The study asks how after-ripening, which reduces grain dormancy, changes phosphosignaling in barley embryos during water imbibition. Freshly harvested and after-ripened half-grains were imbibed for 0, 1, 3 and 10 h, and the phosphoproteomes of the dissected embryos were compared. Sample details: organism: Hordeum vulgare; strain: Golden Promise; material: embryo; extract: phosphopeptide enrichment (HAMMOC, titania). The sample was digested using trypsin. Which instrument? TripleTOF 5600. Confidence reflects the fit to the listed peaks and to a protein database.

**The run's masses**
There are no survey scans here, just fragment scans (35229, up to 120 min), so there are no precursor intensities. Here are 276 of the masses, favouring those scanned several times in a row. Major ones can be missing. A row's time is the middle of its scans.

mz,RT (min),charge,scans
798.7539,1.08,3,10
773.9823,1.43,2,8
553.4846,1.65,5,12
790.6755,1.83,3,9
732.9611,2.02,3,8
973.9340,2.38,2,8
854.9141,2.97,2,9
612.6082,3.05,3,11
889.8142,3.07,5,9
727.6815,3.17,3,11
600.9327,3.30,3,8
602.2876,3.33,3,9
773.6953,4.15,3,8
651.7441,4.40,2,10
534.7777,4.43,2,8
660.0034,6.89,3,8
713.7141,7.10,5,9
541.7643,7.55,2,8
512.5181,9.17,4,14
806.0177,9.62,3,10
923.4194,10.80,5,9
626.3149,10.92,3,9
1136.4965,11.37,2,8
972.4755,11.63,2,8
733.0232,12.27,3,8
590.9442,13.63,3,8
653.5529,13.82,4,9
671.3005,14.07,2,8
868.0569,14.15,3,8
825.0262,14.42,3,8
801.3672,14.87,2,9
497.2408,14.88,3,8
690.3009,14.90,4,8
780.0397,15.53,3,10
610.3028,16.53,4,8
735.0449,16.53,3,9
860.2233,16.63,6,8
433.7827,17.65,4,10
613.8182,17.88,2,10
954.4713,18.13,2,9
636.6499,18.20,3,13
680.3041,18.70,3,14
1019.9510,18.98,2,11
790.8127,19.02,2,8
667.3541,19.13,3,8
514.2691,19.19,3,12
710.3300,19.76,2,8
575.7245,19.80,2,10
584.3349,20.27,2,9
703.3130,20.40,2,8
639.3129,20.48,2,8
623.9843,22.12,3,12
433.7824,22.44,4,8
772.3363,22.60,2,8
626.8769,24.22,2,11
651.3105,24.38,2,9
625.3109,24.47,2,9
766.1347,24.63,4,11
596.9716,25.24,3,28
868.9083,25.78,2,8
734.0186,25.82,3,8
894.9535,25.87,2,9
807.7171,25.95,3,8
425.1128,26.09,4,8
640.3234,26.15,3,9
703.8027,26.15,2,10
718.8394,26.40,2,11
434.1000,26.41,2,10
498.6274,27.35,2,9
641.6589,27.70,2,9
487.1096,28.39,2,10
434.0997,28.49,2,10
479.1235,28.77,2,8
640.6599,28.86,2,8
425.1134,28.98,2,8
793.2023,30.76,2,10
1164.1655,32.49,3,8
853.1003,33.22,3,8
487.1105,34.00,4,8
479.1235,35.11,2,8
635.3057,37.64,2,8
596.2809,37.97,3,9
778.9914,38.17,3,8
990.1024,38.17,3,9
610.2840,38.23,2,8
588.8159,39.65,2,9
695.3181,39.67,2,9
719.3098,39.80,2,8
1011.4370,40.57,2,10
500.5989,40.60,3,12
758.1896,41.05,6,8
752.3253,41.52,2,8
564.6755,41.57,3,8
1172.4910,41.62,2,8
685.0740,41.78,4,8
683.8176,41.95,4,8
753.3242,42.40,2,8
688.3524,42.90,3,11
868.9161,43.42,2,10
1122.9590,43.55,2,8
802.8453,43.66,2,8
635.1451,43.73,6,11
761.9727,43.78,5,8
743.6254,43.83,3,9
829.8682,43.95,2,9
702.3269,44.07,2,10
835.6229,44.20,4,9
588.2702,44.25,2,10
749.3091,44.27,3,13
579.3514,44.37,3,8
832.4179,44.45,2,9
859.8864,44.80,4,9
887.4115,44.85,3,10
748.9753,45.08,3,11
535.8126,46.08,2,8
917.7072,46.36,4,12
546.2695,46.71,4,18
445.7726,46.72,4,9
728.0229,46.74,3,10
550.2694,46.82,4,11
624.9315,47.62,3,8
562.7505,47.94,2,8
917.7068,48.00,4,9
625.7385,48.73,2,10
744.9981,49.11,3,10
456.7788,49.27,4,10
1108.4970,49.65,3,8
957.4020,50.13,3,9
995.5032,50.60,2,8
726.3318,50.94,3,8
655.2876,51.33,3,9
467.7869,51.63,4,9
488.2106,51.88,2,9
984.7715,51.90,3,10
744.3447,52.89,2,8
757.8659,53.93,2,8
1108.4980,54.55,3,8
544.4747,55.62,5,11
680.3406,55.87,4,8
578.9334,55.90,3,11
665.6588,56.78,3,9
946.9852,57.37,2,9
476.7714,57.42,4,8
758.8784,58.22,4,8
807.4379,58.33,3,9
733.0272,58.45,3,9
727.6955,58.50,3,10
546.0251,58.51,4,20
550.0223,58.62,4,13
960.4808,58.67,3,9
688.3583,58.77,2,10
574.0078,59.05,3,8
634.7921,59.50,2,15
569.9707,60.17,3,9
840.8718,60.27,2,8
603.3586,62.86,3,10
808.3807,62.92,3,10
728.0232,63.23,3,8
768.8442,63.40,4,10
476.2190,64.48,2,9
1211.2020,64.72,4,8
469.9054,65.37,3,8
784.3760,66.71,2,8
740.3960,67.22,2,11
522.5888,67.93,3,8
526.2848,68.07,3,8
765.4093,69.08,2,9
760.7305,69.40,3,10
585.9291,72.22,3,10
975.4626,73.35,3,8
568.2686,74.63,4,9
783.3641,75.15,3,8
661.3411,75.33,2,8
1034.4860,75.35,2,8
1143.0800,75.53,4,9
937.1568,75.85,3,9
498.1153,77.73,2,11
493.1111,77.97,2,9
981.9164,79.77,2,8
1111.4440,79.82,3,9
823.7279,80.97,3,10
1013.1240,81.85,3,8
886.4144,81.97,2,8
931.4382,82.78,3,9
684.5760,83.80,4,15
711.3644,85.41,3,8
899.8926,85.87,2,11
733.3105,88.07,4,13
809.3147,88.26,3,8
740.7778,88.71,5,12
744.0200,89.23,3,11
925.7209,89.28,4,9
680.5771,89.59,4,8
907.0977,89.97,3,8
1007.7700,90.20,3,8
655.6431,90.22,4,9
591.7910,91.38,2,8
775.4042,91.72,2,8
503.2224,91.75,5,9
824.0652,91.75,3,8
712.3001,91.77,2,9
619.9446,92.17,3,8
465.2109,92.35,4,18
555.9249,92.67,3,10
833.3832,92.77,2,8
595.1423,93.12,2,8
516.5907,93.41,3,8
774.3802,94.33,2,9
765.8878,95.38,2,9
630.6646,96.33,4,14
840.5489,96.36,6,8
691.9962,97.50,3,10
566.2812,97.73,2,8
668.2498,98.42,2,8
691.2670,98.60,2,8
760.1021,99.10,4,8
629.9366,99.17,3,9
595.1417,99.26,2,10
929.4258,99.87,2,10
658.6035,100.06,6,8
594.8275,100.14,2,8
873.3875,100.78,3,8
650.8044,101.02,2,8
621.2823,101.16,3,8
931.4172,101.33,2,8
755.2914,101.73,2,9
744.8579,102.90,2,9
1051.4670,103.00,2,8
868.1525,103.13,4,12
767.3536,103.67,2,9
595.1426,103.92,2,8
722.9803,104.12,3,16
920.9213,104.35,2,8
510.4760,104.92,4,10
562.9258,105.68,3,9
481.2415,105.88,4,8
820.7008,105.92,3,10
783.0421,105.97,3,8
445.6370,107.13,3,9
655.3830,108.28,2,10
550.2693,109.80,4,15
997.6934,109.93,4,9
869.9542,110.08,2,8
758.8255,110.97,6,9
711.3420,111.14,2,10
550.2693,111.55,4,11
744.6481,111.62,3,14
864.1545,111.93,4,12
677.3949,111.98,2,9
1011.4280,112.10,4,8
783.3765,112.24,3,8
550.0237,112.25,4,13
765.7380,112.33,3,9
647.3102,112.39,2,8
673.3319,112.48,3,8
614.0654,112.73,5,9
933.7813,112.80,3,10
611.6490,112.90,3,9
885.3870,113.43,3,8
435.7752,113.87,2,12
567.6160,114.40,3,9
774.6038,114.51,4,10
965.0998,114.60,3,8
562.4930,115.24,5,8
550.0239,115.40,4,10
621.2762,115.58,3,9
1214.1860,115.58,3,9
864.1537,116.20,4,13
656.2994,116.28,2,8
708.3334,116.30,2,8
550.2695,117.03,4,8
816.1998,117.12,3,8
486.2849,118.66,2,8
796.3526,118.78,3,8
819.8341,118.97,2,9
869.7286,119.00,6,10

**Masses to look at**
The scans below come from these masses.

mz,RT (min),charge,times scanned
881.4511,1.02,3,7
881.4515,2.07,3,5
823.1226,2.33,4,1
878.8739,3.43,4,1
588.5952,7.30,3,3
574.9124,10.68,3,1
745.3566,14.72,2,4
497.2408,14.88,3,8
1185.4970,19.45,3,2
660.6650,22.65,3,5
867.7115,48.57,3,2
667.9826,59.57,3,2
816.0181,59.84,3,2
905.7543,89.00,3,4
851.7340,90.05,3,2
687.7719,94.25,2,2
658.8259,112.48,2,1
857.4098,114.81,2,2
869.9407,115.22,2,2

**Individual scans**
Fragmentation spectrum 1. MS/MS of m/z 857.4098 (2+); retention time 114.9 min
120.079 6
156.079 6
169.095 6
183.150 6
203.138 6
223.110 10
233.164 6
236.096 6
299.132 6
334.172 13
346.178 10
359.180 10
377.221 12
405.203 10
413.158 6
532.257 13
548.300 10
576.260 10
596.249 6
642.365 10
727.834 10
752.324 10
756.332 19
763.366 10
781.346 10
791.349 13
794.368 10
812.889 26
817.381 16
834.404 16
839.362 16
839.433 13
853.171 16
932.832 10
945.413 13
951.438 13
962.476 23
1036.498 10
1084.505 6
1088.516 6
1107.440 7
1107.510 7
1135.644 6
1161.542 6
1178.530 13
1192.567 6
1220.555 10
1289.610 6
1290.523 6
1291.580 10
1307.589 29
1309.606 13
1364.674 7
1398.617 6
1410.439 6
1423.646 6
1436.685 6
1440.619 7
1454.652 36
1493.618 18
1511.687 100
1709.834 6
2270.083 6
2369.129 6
Peak annotations: b14+ at 1511.687; b13+ at 1454.652; b12+ at 1307.589; b9+ at 962.476; b8+ at 834.404; b8-NH3+ at 817.381; b3+ at 334.172; y9+ at 951.438; b11+ at 1178.530; y12+ at 1309.606; y12-H2O+ at 1291.580; b7+ at 763.366; Imm-F at 120.079; int. AP at 169.095; y2+ at 203.138; b11-NH3+ at 1161.542
Proposed peptide: LGYAPFNAQSEEFGIA
Chance of being right: 0.99

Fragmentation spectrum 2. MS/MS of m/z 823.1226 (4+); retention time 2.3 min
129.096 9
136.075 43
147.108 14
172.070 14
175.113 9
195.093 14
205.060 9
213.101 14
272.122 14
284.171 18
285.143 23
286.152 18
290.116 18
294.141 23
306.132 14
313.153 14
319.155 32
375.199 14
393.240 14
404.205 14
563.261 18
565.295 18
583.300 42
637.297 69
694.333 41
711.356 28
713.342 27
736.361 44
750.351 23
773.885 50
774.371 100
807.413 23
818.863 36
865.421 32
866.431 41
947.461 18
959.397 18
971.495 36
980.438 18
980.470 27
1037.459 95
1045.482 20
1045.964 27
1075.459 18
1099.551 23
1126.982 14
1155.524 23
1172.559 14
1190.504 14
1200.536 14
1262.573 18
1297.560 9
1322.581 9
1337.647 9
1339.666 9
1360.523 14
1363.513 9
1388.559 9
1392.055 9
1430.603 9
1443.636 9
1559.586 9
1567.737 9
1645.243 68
Peak annotations: b9+ at 1037.459; b5+ at 637.297; precursor++ at 1645.243; Imm-Y at 136.075; y5+ at 583.300; y6-NH3+ at 694.333; y14++ at 866.431; precursor-NH3++++ at 818.863; y8+ at 971.495; b7+ at 865.421; b5++ at 319.155; y6+ at 711.356; y7-NH3+ at 807.413; y9+ at 1099.551; y19++ at 1155.524; y17++ at 1045.482; b16-NH3++ at 959.397; y2+ at 284.171; b8+ at 980.438; b3+ at 393.240; y7-NH3++ at 404.205; y18++ at 1126.982; b10+ at 1200.536; b11-H2O+ at 1297.560; b12+ at 1430.603; y13-NH3+ at 1567.737
Proposed peptide: RHVEDIDDGYDDQM(+15.99)QTQQQFLQGNQHK
Chance of being right: 0.99

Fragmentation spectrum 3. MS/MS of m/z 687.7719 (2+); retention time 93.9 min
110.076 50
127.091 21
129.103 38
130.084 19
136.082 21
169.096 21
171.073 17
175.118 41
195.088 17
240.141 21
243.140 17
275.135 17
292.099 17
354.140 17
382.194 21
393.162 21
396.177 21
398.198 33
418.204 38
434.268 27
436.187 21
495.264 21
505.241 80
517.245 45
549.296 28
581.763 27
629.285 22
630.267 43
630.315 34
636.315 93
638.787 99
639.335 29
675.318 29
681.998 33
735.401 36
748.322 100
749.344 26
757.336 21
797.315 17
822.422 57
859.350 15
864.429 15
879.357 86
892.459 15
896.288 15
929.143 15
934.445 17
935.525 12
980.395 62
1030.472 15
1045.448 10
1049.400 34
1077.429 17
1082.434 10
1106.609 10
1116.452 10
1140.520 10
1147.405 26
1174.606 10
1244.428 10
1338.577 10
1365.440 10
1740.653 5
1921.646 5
Peak annotations: y7+ at 748.322; precursor-H3PO4++ at 638.787; y8+ at 879.357; y5+ at 505.241; y9+ at 980.395; y1+ at 175.118; y4+ at 418.204; b5-H3PO4+ at 398.198; y11-H3PO4++ at 581.763; y10+ at 1147.405; b9-H3PO4+ at 859.350
Proposed peptide: GGLS(+79.97)TMNESGGER
Chance of being right: 0.99

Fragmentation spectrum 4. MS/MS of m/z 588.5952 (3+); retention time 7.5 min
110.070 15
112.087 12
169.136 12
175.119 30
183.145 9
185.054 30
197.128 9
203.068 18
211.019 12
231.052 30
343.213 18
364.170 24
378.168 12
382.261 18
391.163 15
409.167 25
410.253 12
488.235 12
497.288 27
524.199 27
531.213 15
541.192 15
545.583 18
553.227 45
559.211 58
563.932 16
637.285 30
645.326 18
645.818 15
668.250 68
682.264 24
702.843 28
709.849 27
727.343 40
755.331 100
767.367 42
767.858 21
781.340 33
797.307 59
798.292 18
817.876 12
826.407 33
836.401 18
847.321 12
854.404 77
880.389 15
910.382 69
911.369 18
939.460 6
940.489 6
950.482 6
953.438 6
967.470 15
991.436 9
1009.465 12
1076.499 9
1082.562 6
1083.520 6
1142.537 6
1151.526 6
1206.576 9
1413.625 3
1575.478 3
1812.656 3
Peak annotations: b7+ at 755.331; b8+ at 854.404; y5+ at 910.382; y4+ at 797.307; b5+ at 559.211; y11++ at 767.367; a7+ at 727.343; a8+ at 826.407; y1+ at 175.119; y10++ at 709.849; y3+ at 682.264; a2+ at 203.068; b8-H2O+ at 836.401; b9+ at 967.470; b5-H2O+ at 541.192; a5+ at 531.213; Imm-R-NH3 at 112.087; b7++ at 378.168; int. GRPV at 410.253; int. PV at 197.128; y6-H2O+ at 991.436
Proposed peptide: DDDGRPVVLDC(+305.07)VR
Chance of being right: 0.90

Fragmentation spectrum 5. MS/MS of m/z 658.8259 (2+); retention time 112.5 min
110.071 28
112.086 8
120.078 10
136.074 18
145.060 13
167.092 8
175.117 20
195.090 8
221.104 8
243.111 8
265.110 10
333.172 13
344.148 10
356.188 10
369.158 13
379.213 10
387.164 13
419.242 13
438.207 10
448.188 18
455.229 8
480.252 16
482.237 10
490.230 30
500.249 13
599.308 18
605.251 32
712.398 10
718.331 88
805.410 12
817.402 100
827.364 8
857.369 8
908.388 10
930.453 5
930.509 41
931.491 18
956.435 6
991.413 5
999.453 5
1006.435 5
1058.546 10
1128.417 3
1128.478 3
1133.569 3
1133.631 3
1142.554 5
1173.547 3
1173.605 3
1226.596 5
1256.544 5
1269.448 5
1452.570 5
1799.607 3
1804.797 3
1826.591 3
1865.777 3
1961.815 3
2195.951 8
Peak annotations: y7+ at 817.402; y6+ at 718.331; y5+ at 605.251; y4+ at 490.230; y1+ at 175.117; b6+ at 599.308; b4+ at 387.164; b2+ at 145.060; b4-H2O+ at 369.158; b5+ at 500.249; y9+ at 1058.546; b5-H2O+ at 482.237; b7+ at 712.398; Imm-R-NH3 at 112.086; b11+ at 1142.554
Proposed peptide: GSNQLVIDEADR
Chance of being right: 0.99

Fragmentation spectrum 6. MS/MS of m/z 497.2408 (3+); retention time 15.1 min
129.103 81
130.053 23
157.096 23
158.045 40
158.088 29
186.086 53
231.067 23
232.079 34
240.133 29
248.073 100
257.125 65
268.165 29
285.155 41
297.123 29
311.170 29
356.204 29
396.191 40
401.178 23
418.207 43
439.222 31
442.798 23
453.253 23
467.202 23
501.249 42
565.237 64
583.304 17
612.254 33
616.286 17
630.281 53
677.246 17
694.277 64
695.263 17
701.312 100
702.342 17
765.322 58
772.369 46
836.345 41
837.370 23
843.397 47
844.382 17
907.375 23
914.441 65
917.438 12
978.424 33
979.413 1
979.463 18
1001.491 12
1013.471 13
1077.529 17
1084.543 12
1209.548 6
Peak annotations: y6-CH4SO+ at 701.312; a2+ at 129.103; int. ANA at 257.125; y4+ at 565.237; y5+ at 694.277; y6+ at 765.322; y5-CH4SO+ at 630.281; int. VAN at 285.155; y7+ at 836.345; y9+ at 978.424; b2+ at 157.096; y3-NH3+ at 401.178; y5-NH3+ at 677.246
Proposed peptide: GVANAVAAAAEM(+15.99)NER
Chance of being right: 0.99

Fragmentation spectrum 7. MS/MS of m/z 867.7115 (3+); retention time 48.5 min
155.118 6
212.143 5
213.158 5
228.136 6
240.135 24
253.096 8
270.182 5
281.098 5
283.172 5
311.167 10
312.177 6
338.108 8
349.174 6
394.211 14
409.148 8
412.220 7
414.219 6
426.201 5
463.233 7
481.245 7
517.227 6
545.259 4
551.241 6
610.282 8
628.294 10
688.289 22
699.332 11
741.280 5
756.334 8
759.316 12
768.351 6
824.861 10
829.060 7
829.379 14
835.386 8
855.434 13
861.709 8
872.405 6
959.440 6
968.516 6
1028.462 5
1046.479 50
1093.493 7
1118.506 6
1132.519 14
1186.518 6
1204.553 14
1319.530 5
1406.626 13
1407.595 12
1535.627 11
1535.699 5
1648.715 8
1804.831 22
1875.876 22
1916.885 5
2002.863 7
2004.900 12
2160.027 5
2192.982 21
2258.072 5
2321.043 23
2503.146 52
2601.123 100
Peak annotations: precursor+ at 2601.123; y10+ at 1046.479; b3-H3PO4+ at 240.135; y24+ at 2321.043; y6+ at 688.289; y19+ at 1875.876; y18+ at 1804.831; y22+ at 2192.982; y23++ at 1132.519; y12+ at 1204.553; y14+ at 1406.626; b10-H3PO4+ at 855.434; y7+ at 759.316; y20+ at 2004.900; y15+ at 1535.627; b8-H3PO4+ at 699.332; b4-H3PO4+ at 311.167; y16++ at 824.861; b7-H3PO4+ at 628.294; b3+ at 338.108; a2+ at 253.096; precursor-H2O+++ at 861.709; y16+ at 1648.715; b4+ at 409.148; b5-H3PO4+ at 412.220; y3+ at 349.174; y9+ at 959.440; y5+ at 551.241; y12-H2O+ at 1186.518; b11-H3PO4+ at 968.516; int. AGV at 228.136; y8+ at 872.405; int. VI at 213.158; int. GVI at 270.182; y10-H2O+ at 1028.462
Proposed peptide: S(+79.97)IGATSEAGVIESDSASSLAHSDSDK
Chance of being right: 0.99

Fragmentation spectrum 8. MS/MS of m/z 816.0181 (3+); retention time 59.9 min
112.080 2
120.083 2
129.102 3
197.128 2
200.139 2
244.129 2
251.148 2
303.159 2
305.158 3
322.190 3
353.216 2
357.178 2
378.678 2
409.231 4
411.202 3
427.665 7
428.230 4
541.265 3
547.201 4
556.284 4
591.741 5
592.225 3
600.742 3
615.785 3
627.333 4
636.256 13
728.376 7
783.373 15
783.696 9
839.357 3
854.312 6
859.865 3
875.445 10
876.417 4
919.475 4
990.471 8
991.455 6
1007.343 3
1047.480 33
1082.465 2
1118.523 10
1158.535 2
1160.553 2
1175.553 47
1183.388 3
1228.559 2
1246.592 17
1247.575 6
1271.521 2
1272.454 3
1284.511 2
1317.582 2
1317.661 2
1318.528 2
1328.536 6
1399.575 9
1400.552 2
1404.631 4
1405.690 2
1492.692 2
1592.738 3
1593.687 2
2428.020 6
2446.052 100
Peak annotations: precursor+ at 2446.052; y11+ at 1175.553; y9+ at 1047.480; y12+ at 1246.592; precursor-H3PO4+++ at 783.373; b12++ at 636.256; y10+ at 1118.523; y7+ at 875.445; b14+ at 1399.575; y8+ at 990.471; b7++ at 427.665; y6+ at 728.376; b7+ at 854.312; b13+ at 1328.536; b11-H2O++ at 591.741; b3+ at 428.230; y4+ at 556.284; y14+ at 1404.631; y5+ at 627.333; b3-NH3+ at 411.202; b11-NH3++ at 592.225; b11++ at 600.742; b13-H3PO4++ at 615.785; y16+ at 1592.738; y2+ at 322.190; y2-NH3+ at 305.158; b7-H3PO4++ at 378.678; y11-NH3+ at 1158.535; y12-H2O+ at 1228.559; b12+ at 1271.521; Imm-F at 120.083
Proposed peptide: RRDS(+79.97)SGDTSSAAGAGDFTAFSFR
Chance of being right: 0.55
Lower-ranked matches: RRDSS(+79.97)GDTSSAAGAGDFTAFSFR [0.45]
Localization is not certain.

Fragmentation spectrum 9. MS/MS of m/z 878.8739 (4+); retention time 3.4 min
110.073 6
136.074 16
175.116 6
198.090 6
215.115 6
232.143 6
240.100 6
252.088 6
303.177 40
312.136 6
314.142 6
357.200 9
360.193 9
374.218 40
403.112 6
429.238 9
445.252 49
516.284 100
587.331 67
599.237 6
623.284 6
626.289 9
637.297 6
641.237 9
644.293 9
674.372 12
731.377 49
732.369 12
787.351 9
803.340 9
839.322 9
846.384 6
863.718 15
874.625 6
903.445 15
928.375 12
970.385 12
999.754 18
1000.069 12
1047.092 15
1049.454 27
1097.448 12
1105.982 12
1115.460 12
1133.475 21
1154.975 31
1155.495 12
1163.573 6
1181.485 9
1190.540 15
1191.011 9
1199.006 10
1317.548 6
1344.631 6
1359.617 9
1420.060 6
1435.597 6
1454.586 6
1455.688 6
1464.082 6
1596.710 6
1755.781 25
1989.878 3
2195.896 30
Peak annotations: y6+ at 516.284; y7+ at 587.331; y5+ at 445.252; y9+ at 731.377; y4+ at 374.218; y3+ at 303.177; b21++ at 1154.975; b20+ at 2195.896; b20-H3PO4++ at 1049.454; y13+ at 1133.475; y11+ at 903.445; b31+++ at 1047.092; b21-H3PO4++ at 1105.982; y13-H2O+ at 1115.460; b23-H3PO4++ at 1199.006; b7+ at 803.340; b22-H2O++ at 1181.485; y2+ at 232.143; int. DDGD at 403.112; b27++ at 1420.060; y1+ at 175.116; y2-NH3+ at 215.115; b28-H2O++ at 1454.586; precursor-NH3++++ at 874.625
Proposed peptide: AEDTETRPAS(+79.97)AGAEEREEGEIADDGDGSAAAAAGR
Chance of being right: 0.50
Lower-ranked matches: AEDT(+79.97)ETRPASAGAEEREEGEIADDGDGSAAAAAGR [0.25]; AEDTET(+79.97)RPASAGAEEREEGEIADDGDGSAAAAAGR [0.15]
Localization is not certain.

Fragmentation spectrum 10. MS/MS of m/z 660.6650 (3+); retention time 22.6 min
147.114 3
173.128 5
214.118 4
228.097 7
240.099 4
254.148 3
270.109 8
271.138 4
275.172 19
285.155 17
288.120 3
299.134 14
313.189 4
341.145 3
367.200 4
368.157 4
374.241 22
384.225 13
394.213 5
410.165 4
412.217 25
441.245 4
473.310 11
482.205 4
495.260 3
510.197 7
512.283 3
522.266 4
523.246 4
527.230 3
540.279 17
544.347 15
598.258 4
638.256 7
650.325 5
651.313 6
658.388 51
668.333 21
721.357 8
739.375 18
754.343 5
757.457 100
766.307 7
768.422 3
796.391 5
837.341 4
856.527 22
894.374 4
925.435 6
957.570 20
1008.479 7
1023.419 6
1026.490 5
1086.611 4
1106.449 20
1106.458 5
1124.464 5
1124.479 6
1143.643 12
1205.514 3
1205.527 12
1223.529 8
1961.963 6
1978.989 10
Peak annotations: y8+ at 757.457; y7+ at 658.388; b5-H3PO4+ at 412.217; y9+ at 856.527; y4+ at 374.241; b7-H3PO4+ at 668.333; y10+ at 957.570; b11-H2O+ at 1106.449; y3+ at 275.172; b8-H3PO4+ at 739.375; int. VNA at 285.155; b6-H3PO4+ at 540.279; y6+ at 544.347; b4-H3PO4+ at 299.134; int. VVNA at 384.225; y12+ at 1143.643; y5+ at 473.310; b12+ at 1223.529; int. GET-H2O at 270.109; b7+ at 766.307; b3-H3PO4+ at 228.097; b6+ at 638.256; b5+ at 510.197; b10+ at 1023.419; b10-H3PO4+ at 925.435; b9-H3PO4+ at 796.391; b11-H3PO4+ at 1026.490; b11+ at 1124.464; a5+ at 482.205; int. ALQQ at 441.245; int. ALQ at 313.189; y11+ at 1086.611; b9+ at 894.374; int. VN at 214.118; int. GET at 288.120; y1+ at 147.114; b12-H2O+ at 1205.514
Proposed peptide: TGS(+79.97)ALQQAGETVVNAVVGAK
Chance of being right: 0.50
Lower-ranked matches: T(+79.97)GSALQQAGETVVNAVVGAK [0.50]
Localization is not certain.

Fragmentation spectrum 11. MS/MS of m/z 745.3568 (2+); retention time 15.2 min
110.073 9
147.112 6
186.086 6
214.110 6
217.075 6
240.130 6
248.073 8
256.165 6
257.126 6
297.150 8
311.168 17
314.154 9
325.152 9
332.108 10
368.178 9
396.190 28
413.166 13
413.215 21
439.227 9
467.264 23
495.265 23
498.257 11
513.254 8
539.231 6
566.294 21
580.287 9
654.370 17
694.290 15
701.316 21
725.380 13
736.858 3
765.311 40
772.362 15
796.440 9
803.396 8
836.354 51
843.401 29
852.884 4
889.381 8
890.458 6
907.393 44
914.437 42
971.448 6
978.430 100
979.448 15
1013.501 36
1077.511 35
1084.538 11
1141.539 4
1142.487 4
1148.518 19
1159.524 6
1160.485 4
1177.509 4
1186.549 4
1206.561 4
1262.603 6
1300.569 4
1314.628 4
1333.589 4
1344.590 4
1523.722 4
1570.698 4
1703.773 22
The same neutral mass as scan 6, at another charge and at about the same time. Recurring here: that scan's y5+, y6+, y7+ and y9+.
Peak annotations: y9+ at 978.430; y7+ at 836.354; y8+ at 907.393; y9-CH4SO+ at 914.437; y6+ at 765.311; y10-CH4SO+ at 1013.501; y10+ at 1077.511; b5-NH3+ at 396.190; b6-NH3+ at 495.265; b5+ at 413.215; y6-CH4SO+ at 701.316; b7-NH3+ at 566.294; y11+ at 1148.518; y7-CH4SO+ at 772.362; y5+ at 694.290; b9+ at 725.380; y11-CH4SO+ at 1084.538; b4-NH3+ at 325.152; b10+ at 796.440; y8-H2O+ at 889.381; int. AN at 186.086; int. ANA at 257.126; y12+ at 1262.603; b13+ at 1186.549; precursor-NH3++ at 736.858
Proposed peptide: GVANAVAAAAEM(+15.99)NER
Chance of being right: 0.99

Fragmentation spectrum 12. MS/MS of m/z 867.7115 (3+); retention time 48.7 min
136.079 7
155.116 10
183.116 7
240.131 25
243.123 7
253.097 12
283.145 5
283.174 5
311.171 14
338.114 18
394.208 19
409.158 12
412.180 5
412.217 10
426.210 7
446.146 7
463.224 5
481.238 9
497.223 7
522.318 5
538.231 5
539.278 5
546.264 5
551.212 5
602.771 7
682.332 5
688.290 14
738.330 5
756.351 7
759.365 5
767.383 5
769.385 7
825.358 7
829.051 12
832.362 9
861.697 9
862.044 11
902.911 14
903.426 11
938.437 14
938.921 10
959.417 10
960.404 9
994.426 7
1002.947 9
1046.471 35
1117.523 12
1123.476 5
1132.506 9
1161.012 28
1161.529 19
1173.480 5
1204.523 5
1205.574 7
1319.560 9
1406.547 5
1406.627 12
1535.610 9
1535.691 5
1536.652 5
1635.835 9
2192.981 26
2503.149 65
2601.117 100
The same precursor as scan 7 and at about the same time. Recurring here: that scan's b3+, y6+, y10+, y14+, y22+ and y23++.
Peak annotations: precursor+ at 2601.117; y10+ at 1046.471; y24++ at 1161.012; y22+ at 2192.981; b3-H3PO4+ at 240.131; b3+ at 338.114; y18++ at 902.911; y6+ at 688.290; y19++ at 938.437; b4-H3PO4+ at 311.171; a2+ at 253.097; y11+ at 1117.523; y14+ at 1406.627; precursor-NH3+++ at 862.044; b5-H3PO4+ at 412.217; precursor-H2O+++ at 861.697; y23++ at 1132.506; y20++ at 1002.947; y13+ at 1319.560; y12++ at 602.771; b2-H3PO4+ at 183.116; b9-H3PO4+ at 756.351; y20-NH3++ at 994.426; y12+ at 1204.523
Proposed peptide: S(+79.97)IGATSEAGVIESDSASSLAHSDSDK
Chance of being right: 0.99

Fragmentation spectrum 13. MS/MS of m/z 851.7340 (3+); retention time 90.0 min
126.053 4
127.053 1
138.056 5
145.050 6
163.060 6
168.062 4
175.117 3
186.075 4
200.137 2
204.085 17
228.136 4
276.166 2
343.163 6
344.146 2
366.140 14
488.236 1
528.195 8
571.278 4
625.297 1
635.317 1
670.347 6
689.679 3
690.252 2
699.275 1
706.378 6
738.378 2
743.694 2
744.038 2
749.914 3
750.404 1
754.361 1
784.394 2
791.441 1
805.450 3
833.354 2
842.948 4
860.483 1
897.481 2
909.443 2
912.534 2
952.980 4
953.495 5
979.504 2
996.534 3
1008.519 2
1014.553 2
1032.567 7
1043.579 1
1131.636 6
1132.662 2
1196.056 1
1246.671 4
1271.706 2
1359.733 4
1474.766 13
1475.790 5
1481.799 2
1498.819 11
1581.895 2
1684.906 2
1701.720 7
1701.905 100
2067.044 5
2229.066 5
Peak annotations: Y1+ at 1701.905; ox HexNAc at 204.085; ox HexHexNAc at 366.140; Y0+ at 1498.819; ox Hex2HexNAc at 528.195; b3+ at 343.163; b6+ at 670.347; Y4+ at 2229.066; Y3+ at 2067.044; ox HexNAc fragment at 138.056; Y2++ at 952.980; b2+ at 228.136; ox HexNAc-H2O at 186.075; b5+ at 571.278; y1+ at 175.117; Y3+++ at 689.679; Y0++ at 749.914; b9+ at 996.534; y2+ at 276.166; b7+ at 784.394; int. DLD at 344.146; b8+ at 897.481; Y4+++ at 743.694; y11+ at 1271.706; a2+ at 200.137; b9-NH3+ at 979.504; y9+ at 1043.579; Y5++ at 1196.056
Proposed peptide: NLDLDVNLVN(+1054.37)ITR
Chance of being right: 0.90

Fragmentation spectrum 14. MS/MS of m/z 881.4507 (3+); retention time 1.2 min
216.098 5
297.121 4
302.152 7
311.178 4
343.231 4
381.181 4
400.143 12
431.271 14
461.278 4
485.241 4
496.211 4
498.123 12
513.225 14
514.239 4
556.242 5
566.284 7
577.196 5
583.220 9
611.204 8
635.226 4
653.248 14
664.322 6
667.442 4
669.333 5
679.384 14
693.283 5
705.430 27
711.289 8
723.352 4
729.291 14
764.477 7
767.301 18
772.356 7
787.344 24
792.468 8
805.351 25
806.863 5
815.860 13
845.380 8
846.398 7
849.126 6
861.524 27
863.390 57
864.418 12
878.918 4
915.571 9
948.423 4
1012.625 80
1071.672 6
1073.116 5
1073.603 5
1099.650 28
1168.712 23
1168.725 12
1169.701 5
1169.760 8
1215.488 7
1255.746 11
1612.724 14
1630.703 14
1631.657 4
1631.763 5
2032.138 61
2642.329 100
Peak annotations: precursor+ at 2642.329; y19+ at 2032.138; y8+ at 861.524; y8++ at 431.271; b5-H3PO4+ at 513.225; y11+ at 1168.725; b4+ at 498.123; b4-H3PO4+ at 400.143; y12+ at 1255.746; y15++ at 792.468; b5+ at 611.204; int. PFG at 302.152; y7+ at 764.477; y10+ at 1071.672; y20++ at 1073.116; b2+ at 216.098
Proposed peptide: SQS(+79.97)DIPFGFSQLSPPLPPPAPVKR
Chance of being right: 0.65
Lower-ranked matches: S(+79.97)QSDIPFGFSQLSPPLPPPAPVKR [0.25]
Localization is not certain.

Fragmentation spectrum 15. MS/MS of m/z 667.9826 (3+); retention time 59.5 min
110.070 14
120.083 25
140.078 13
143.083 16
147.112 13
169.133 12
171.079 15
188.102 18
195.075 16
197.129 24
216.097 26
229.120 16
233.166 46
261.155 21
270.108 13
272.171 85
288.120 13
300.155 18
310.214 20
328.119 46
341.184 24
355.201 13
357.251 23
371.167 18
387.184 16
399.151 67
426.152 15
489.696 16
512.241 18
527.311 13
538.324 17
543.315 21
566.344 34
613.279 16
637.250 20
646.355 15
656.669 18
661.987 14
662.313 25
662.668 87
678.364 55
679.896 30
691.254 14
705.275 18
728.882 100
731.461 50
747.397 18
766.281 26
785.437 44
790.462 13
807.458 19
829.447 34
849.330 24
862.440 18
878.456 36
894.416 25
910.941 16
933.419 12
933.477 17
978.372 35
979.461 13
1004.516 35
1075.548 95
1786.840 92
Peak annotations: none made
Proposed peptide: unknown

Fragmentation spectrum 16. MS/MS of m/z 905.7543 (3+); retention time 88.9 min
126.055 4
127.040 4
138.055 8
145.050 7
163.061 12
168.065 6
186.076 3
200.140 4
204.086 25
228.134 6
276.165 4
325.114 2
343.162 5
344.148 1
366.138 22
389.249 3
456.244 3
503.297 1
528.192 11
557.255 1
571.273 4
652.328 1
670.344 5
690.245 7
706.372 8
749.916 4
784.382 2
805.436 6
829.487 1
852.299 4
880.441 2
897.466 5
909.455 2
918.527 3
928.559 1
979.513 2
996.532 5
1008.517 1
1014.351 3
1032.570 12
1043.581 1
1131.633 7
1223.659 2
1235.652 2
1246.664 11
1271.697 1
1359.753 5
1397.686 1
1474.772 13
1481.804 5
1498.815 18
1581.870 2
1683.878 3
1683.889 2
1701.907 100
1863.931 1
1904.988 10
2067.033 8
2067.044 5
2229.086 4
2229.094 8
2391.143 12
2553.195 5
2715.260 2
Peak annotations: Y1+ at 1701.907; ox HexNAc at 204.086; ox HexHexNAc at 366.138; Y0+ at 1498.815; Y5+ at 2391.143; ox Hex2HexNAc at 528.192; Y2+ at 1904.988; Y3+ at 2067.033; ox HexNAc fragment at 138.055; ox HexNAc-2H2O at 168.065; b2+ at 228.134; b9+ at 996.532; b3+ at 343.162; b8+ at 897.466; b6+ at 670.344; a2+ at 200.140; Y0++ at 749.916; b5+ at 571.273; Y4+ at 2229.086; y2+ at 276.165; ox HexNAc-H2O at 186.076; y3+ at 389.249; b4+ at 456.244; b7+ at 784.382; b11+ at 1223.659; b9-NH3+ at 979.513; b8-NH3+ at 880.441; y8+ at 928.559; y11+ at 1271.697; y7+ at 829.487; y4+ at 503.297; y9+ at 1043.581; b6-H2O+ at 652.328
Proposed peptide: NLDLDVNLVN(+1216.42)ITR
Chance of being right: 0.90

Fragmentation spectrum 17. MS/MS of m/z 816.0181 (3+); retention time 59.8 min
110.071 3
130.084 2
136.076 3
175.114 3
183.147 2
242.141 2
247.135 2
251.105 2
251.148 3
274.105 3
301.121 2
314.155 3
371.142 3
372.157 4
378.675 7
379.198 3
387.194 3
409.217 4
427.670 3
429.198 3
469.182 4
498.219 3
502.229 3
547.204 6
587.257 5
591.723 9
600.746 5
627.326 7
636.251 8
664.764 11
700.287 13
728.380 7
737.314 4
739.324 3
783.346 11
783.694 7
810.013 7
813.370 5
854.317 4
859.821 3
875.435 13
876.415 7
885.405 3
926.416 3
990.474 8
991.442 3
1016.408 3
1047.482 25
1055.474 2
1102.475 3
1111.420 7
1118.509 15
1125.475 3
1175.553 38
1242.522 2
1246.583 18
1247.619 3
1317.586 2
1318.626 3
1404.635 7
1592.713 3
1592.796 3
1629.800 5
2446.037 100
Peak annotations: precursor+ at 2446.037; y11+ at 1175.553; y9+ at 1047.482; y12+ at 1246.583; y10+ at 1118.509; y7+ at 875.435; b14++ at 700.287; precursor-H3PO4+++ at 783.346; b13++ at 664.764; b11-H2O++ at 591.723; b12++ at 636.251; y8+ at 990.474; y5+ at 627.326; y14+ at 1404.635; y6+ at 728.380; precursor-H2O+++ at 810.013; b7-H3PO4++ at 378.675; b10-H2O+ at 1111.420; b12-H3PO4++ at 587.257; b11++ at 600.746; b16-H3PO4++ at 737.314; b8-H2O++ at 469.182; b7+ at 854.317; y3+ at 409.217; b8-H3PO4++ at 429.198; int. GDT at 274.105; y19++ at 926.416; b11-H3PO4+ at 1102.475; y16+ at 1592.713
Proposed peptide: RRDS(+79.97)SGDTSSAAGAGDFTAFSFR
Chance of being right: 0.60
Lower-ranked matches: RRDSS(+79.97)GDTSSAAGAGDFTAFSFR [0.35]
Localization is not certain.

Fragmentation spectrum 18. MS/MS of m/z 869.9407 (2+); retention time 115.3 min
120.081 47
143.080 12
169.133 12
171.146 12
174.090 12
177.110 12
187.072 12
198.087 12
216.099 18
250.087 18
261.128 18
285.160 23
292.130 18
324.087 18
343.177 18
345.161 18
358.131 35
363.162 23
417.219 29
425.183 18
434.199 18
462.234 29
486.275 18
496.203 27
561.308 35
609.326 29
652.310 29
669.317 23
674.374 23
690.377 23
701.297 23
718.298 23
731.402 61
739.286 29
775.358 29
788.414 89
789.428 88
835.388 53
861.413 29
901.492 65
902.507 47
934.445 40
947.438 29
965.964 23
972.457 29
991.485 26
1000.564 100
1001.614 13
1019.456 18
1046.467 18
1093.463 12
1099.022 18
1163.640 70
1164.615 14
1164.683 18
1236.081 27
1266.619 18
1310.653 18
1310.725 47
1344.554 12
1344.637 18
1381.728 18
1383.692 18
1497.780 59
Peak annotations: y10+ at 1000.564; y8+ at 788.414; y11+ at 1163.640; y9+ at 901.492; y7+ at 731.402; Imm-F at 120.081; b3+ at 358.131; precursor-NH3++ at 861.413; b6+ at 739.286; y6+ at 674.374; y13+ at 1381.728
Proposed peptide: NQDAFYVLGGISLEGR
Chance of being right: 0.99

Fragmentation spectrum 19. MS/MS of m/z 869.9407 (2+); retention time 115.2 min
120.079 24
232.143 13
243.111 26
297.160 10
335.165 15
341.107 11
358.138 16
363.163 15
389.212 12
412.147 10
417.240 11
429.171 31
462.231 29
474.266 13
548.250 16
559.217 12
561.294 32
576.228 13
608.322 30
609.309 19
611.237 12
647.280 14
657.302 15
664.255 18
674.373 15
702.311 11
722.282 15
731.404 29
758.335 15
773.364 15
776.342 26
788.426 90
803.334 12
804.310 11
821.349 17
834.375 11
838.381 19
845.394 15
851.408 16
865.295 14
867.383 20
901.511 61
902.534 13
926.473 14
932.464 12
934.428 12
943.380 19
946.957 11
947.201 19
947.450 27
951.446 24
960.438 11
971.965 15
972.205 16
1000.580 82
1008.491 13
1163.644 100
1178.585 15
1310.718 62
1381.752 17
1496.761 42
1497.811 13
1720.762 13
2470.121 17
Same precursor as scan 18 and at about the same time. Recurring here: that scan's b3+, y6+, y7+, y8+, y9+, y10+, y11+ and y13+.
Peak annotations: y11+ at 1163.644; y8+ at 788.426; y10+ at 1000.580; y12+ at 1310.718; y9+ at 901.511; y14+ at 1496.761; y5+ at 561.294; b4+ at 429.171; y7+ at 731.404; b2+ at 243.111; b8+ at 951.446; Imm-F at 120.079; b7+ at 838.381; b7-NH3+ at 821.349; y13+ at 1381.752; b3+ at 358.138; y6+ at 674.373; b11+ at 1178.585; b6-NH3+ at 722.282; y4+ at 474.266; b9+ at 1008.491; y2+ at 232.143; b5-NH3+ at 559.217; b8-NH3+ at 934.428; b3-NH3+ at 341.107; b4-NH3+ at 412.147
Proposed peptide: NQDAFYVLGGISLEGR
Chance of being right: 0.99

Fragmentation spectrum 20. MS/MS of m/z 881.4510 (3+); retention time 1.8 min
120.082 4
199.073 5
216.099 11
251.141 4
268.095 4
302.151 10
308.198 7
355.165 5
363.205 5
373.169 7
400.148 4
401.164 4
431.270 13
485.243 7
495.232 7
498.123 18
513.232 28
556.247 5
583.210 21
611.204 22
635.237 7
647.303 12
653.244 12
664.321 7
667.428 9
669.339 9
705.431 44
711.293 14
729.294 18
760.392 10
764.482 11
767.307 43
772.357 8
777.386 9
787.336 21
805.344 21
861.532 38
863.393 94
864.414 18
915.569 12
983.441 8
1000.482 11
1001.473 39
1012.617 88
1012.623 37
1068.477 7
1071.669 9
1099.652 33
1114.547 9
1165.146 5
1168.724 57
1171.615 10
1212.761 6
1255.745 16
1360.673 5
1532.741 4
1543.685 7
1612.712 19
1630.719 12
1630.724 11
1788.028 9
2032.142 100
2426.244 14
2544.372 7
Peak annotations: y19+ at 2032.142; y11+ at 1168.724; y8+ at 861.532; b5-H3PO4+ at 513.232; b5+ at 611.204; a5+ at 583.210; b4+ at 498.123; y12+ at 1255.745; y8++ at 431.270; y7+ at 764.482; b2+ at 216.099; int. PFG at 302.151; y6+ at 667.428; y10+ at 1071.669; y17+ at 1788.028; int. PPL at 308.198; b2-NH3+ at 199.073; y22-H3PO4++ at 1165.146; int. PPPA at 363.205; b4-H3PO4+ at 400.148; Imm-F at 120.082
Proposed peptide: SQS(+79.97)DIPFGFSQLSPPLPPPAPVKR
Chance of being right: 0.90

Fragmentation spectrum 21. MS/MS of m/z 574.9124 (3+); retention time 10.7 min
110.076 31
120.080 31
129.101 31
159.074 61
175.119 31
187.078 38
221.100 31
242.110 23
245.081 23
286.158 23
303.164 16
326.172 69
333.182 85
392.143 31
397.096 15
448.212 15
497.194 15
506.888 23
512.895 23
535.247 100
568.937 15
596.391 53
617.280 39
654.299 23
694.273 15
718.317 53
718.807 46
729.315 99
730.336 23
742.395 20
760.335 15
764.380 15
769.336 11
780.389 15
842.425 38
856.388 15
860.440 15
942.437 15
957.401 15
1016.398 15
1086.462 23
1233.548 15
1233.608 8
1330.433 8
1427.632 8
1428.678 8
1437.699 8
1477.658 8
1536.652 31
Peak annotations: y5+ at 535.247; y7+ at 729.315; y3+ at 333.182; a2+ at 159.074; y13++ at 718.317; y11++ at 617.280; y8+ at 842.425; int. DFE at 392.143; Imm-F at 120.080; y1+ at 175.119; y14+ at 1536.652; y6-H2O+ at 654.299; y10+ at 1086.462; y4+ at 448.212; y11+ at 1233.548
Proposed peptide: DATSDFEDIGHSDSAR
Chance of being right: 0.99

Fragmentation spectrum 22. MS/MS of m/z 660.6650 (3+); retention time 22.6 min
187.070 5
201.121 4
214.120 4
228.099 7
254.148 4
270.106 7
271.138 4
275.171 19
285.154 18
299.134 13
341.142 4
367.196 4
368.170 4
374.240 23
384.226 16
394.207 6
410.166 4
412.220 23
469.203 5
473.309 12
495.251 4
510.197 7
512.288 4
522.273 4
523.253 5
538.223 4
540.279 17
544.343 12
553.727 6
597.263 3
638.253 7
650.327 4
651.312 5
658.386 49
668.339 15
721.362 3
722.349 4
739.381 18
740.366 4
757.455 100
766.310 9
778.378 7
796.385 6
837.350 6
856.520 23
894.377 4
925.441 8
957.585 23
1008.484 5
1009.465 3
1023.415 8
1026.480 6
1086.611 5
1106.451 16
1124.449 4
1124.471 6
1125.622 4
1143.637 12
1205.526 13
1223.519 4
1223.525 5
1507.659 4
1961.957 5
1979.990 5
Peak annotations: y8+ at 757.455; y7+ at 658.386; b5-H3PO4+ at 412.220; y9+ at 856.520; y10+ at 957.585; y4+ at 374.240; y3+ at 275.171; int. VNA at 285.154; b8-H3PO4+ at 739.381; b6-H3PO4+ at 540.279; b11-H2O+ at 1106.451; int. VVNA at 384.226; b7-H3PO4+ at 668.339; b4-H3PO4+ at 299.134; b12-H2O+ at 1205.526; y12+ at 1143.637; y5+ at 473.309; y6+ at 544.343; b7+ at 766.310; b10+ at 1023.415; b10-H3PO4+ at 925.441; b6+ at 638.253; b3-H3PO4+ at 228.099; b5+ at 510.197; b9-H3PO4+ at 796.385; b11-H3PO4+ at 1026.480; b11+ at 1124.471; b8+ at 837.350; b12+ at 1223.525; int. GE at 187.070; y11+ at 1086.611; y12-H2O+ at 1125.622; b15+ at 1507.659; b9+ at 894.377; int. VN at 214.120; y2-NH3+ at 201.121
Proposed peptide: TGS(+79.97)ALQQAGETVVNAVVGAK
Chance of being right: 0.60
Lower-ranked matches: T(+79.97)GSALQQAGETVVNAVVGAK [0.35]
Localization is not certain.

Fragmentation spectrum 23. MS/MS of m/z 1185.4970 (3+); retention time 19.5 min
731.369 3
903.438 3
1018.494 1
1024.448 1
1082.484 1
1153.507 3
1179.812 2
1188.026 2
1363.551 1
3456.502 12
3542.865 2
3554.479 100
Peak annotations: precursor+ at 3554.479; b11-H3PO4+ at 1153.507; y9+ at 731.369; y11+ at 903.438; precursor-NH3+++ at 1179.812; y25++ at 1188.026; b26-H3PO4++ at 1363.551; b10-H3PO4+ at 1082.484
Proposed peptide: (+42.01)-AEDTETRPAS(+79.97)AGAEEREEGEIADDGDGSAAAAAGR
Chance of being right: 0.35
Lower-ranked matches: (+42.01)-AEDTET(+79.97)RPASAGAEEREEGEIADDGDGSAAAAAGR [0.15]; (+42.01)-AEDT(+79.97)ETRPASAGAEEREEGEIADDGDGSAAAAAGR [0.10]
Localization is not certain.

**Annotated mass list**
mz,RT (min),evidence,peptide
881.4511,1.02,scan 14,SQS(+79.97)DIPFGFSQLSPPLPPPAPVKR (site uncertain)
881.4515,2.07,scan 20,SQS(+79.97)DIPFGFSQLSPPLPPPAPVKR
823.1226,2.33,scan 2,RHVEDIDDGYDDQM(+15.99)QTQQQFLQGNQHK
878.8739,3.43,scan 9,AEDTETRPAS(+79.97)AGAEEREEGEIADDGDGSAAAAAGR (site uncertain)
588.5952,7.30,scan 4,DDDGRPVVLDC(+305.07)VR
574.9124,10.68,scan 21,DATSDFEDIGHSDSAR
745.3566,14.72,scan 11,GVANAVAAAAEM(+15.99)NER
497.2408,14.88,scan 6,GVANAVAAAAEM(+15.99)NER
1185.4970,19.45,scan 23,(+42.01)-AEDTETRPAS(+79.97)AGAEEREEGEIADDGDGSAAAAAGR (only a guess)
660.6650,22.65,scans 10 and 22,TGS(+79.97)ALQQAGETVVNAVVGAK (site uncertain)
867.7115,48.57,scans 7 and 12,S(+79.97)IGATSEAGVIESDSASSLAHSDSDK
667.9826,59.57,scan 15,unlabelled
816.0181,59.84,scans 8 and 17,RRDS(+79.97)SGDTSSAAGAGDFTAFSFR (site uncertain)
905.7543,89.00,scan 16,NLDLDVNLVN(+1216.42)ITR
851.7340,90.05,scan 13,NLDLDVNLVN(+1054.37)ITR
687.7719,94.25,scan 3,GGLS(+79.97)TMNESGGER
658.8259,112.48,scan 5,GSNQLVIDEADR
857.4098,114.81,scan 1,LGYAPFNAQSEEFGIA
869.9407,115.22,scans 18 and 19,NQDAFYVLGGISLEGR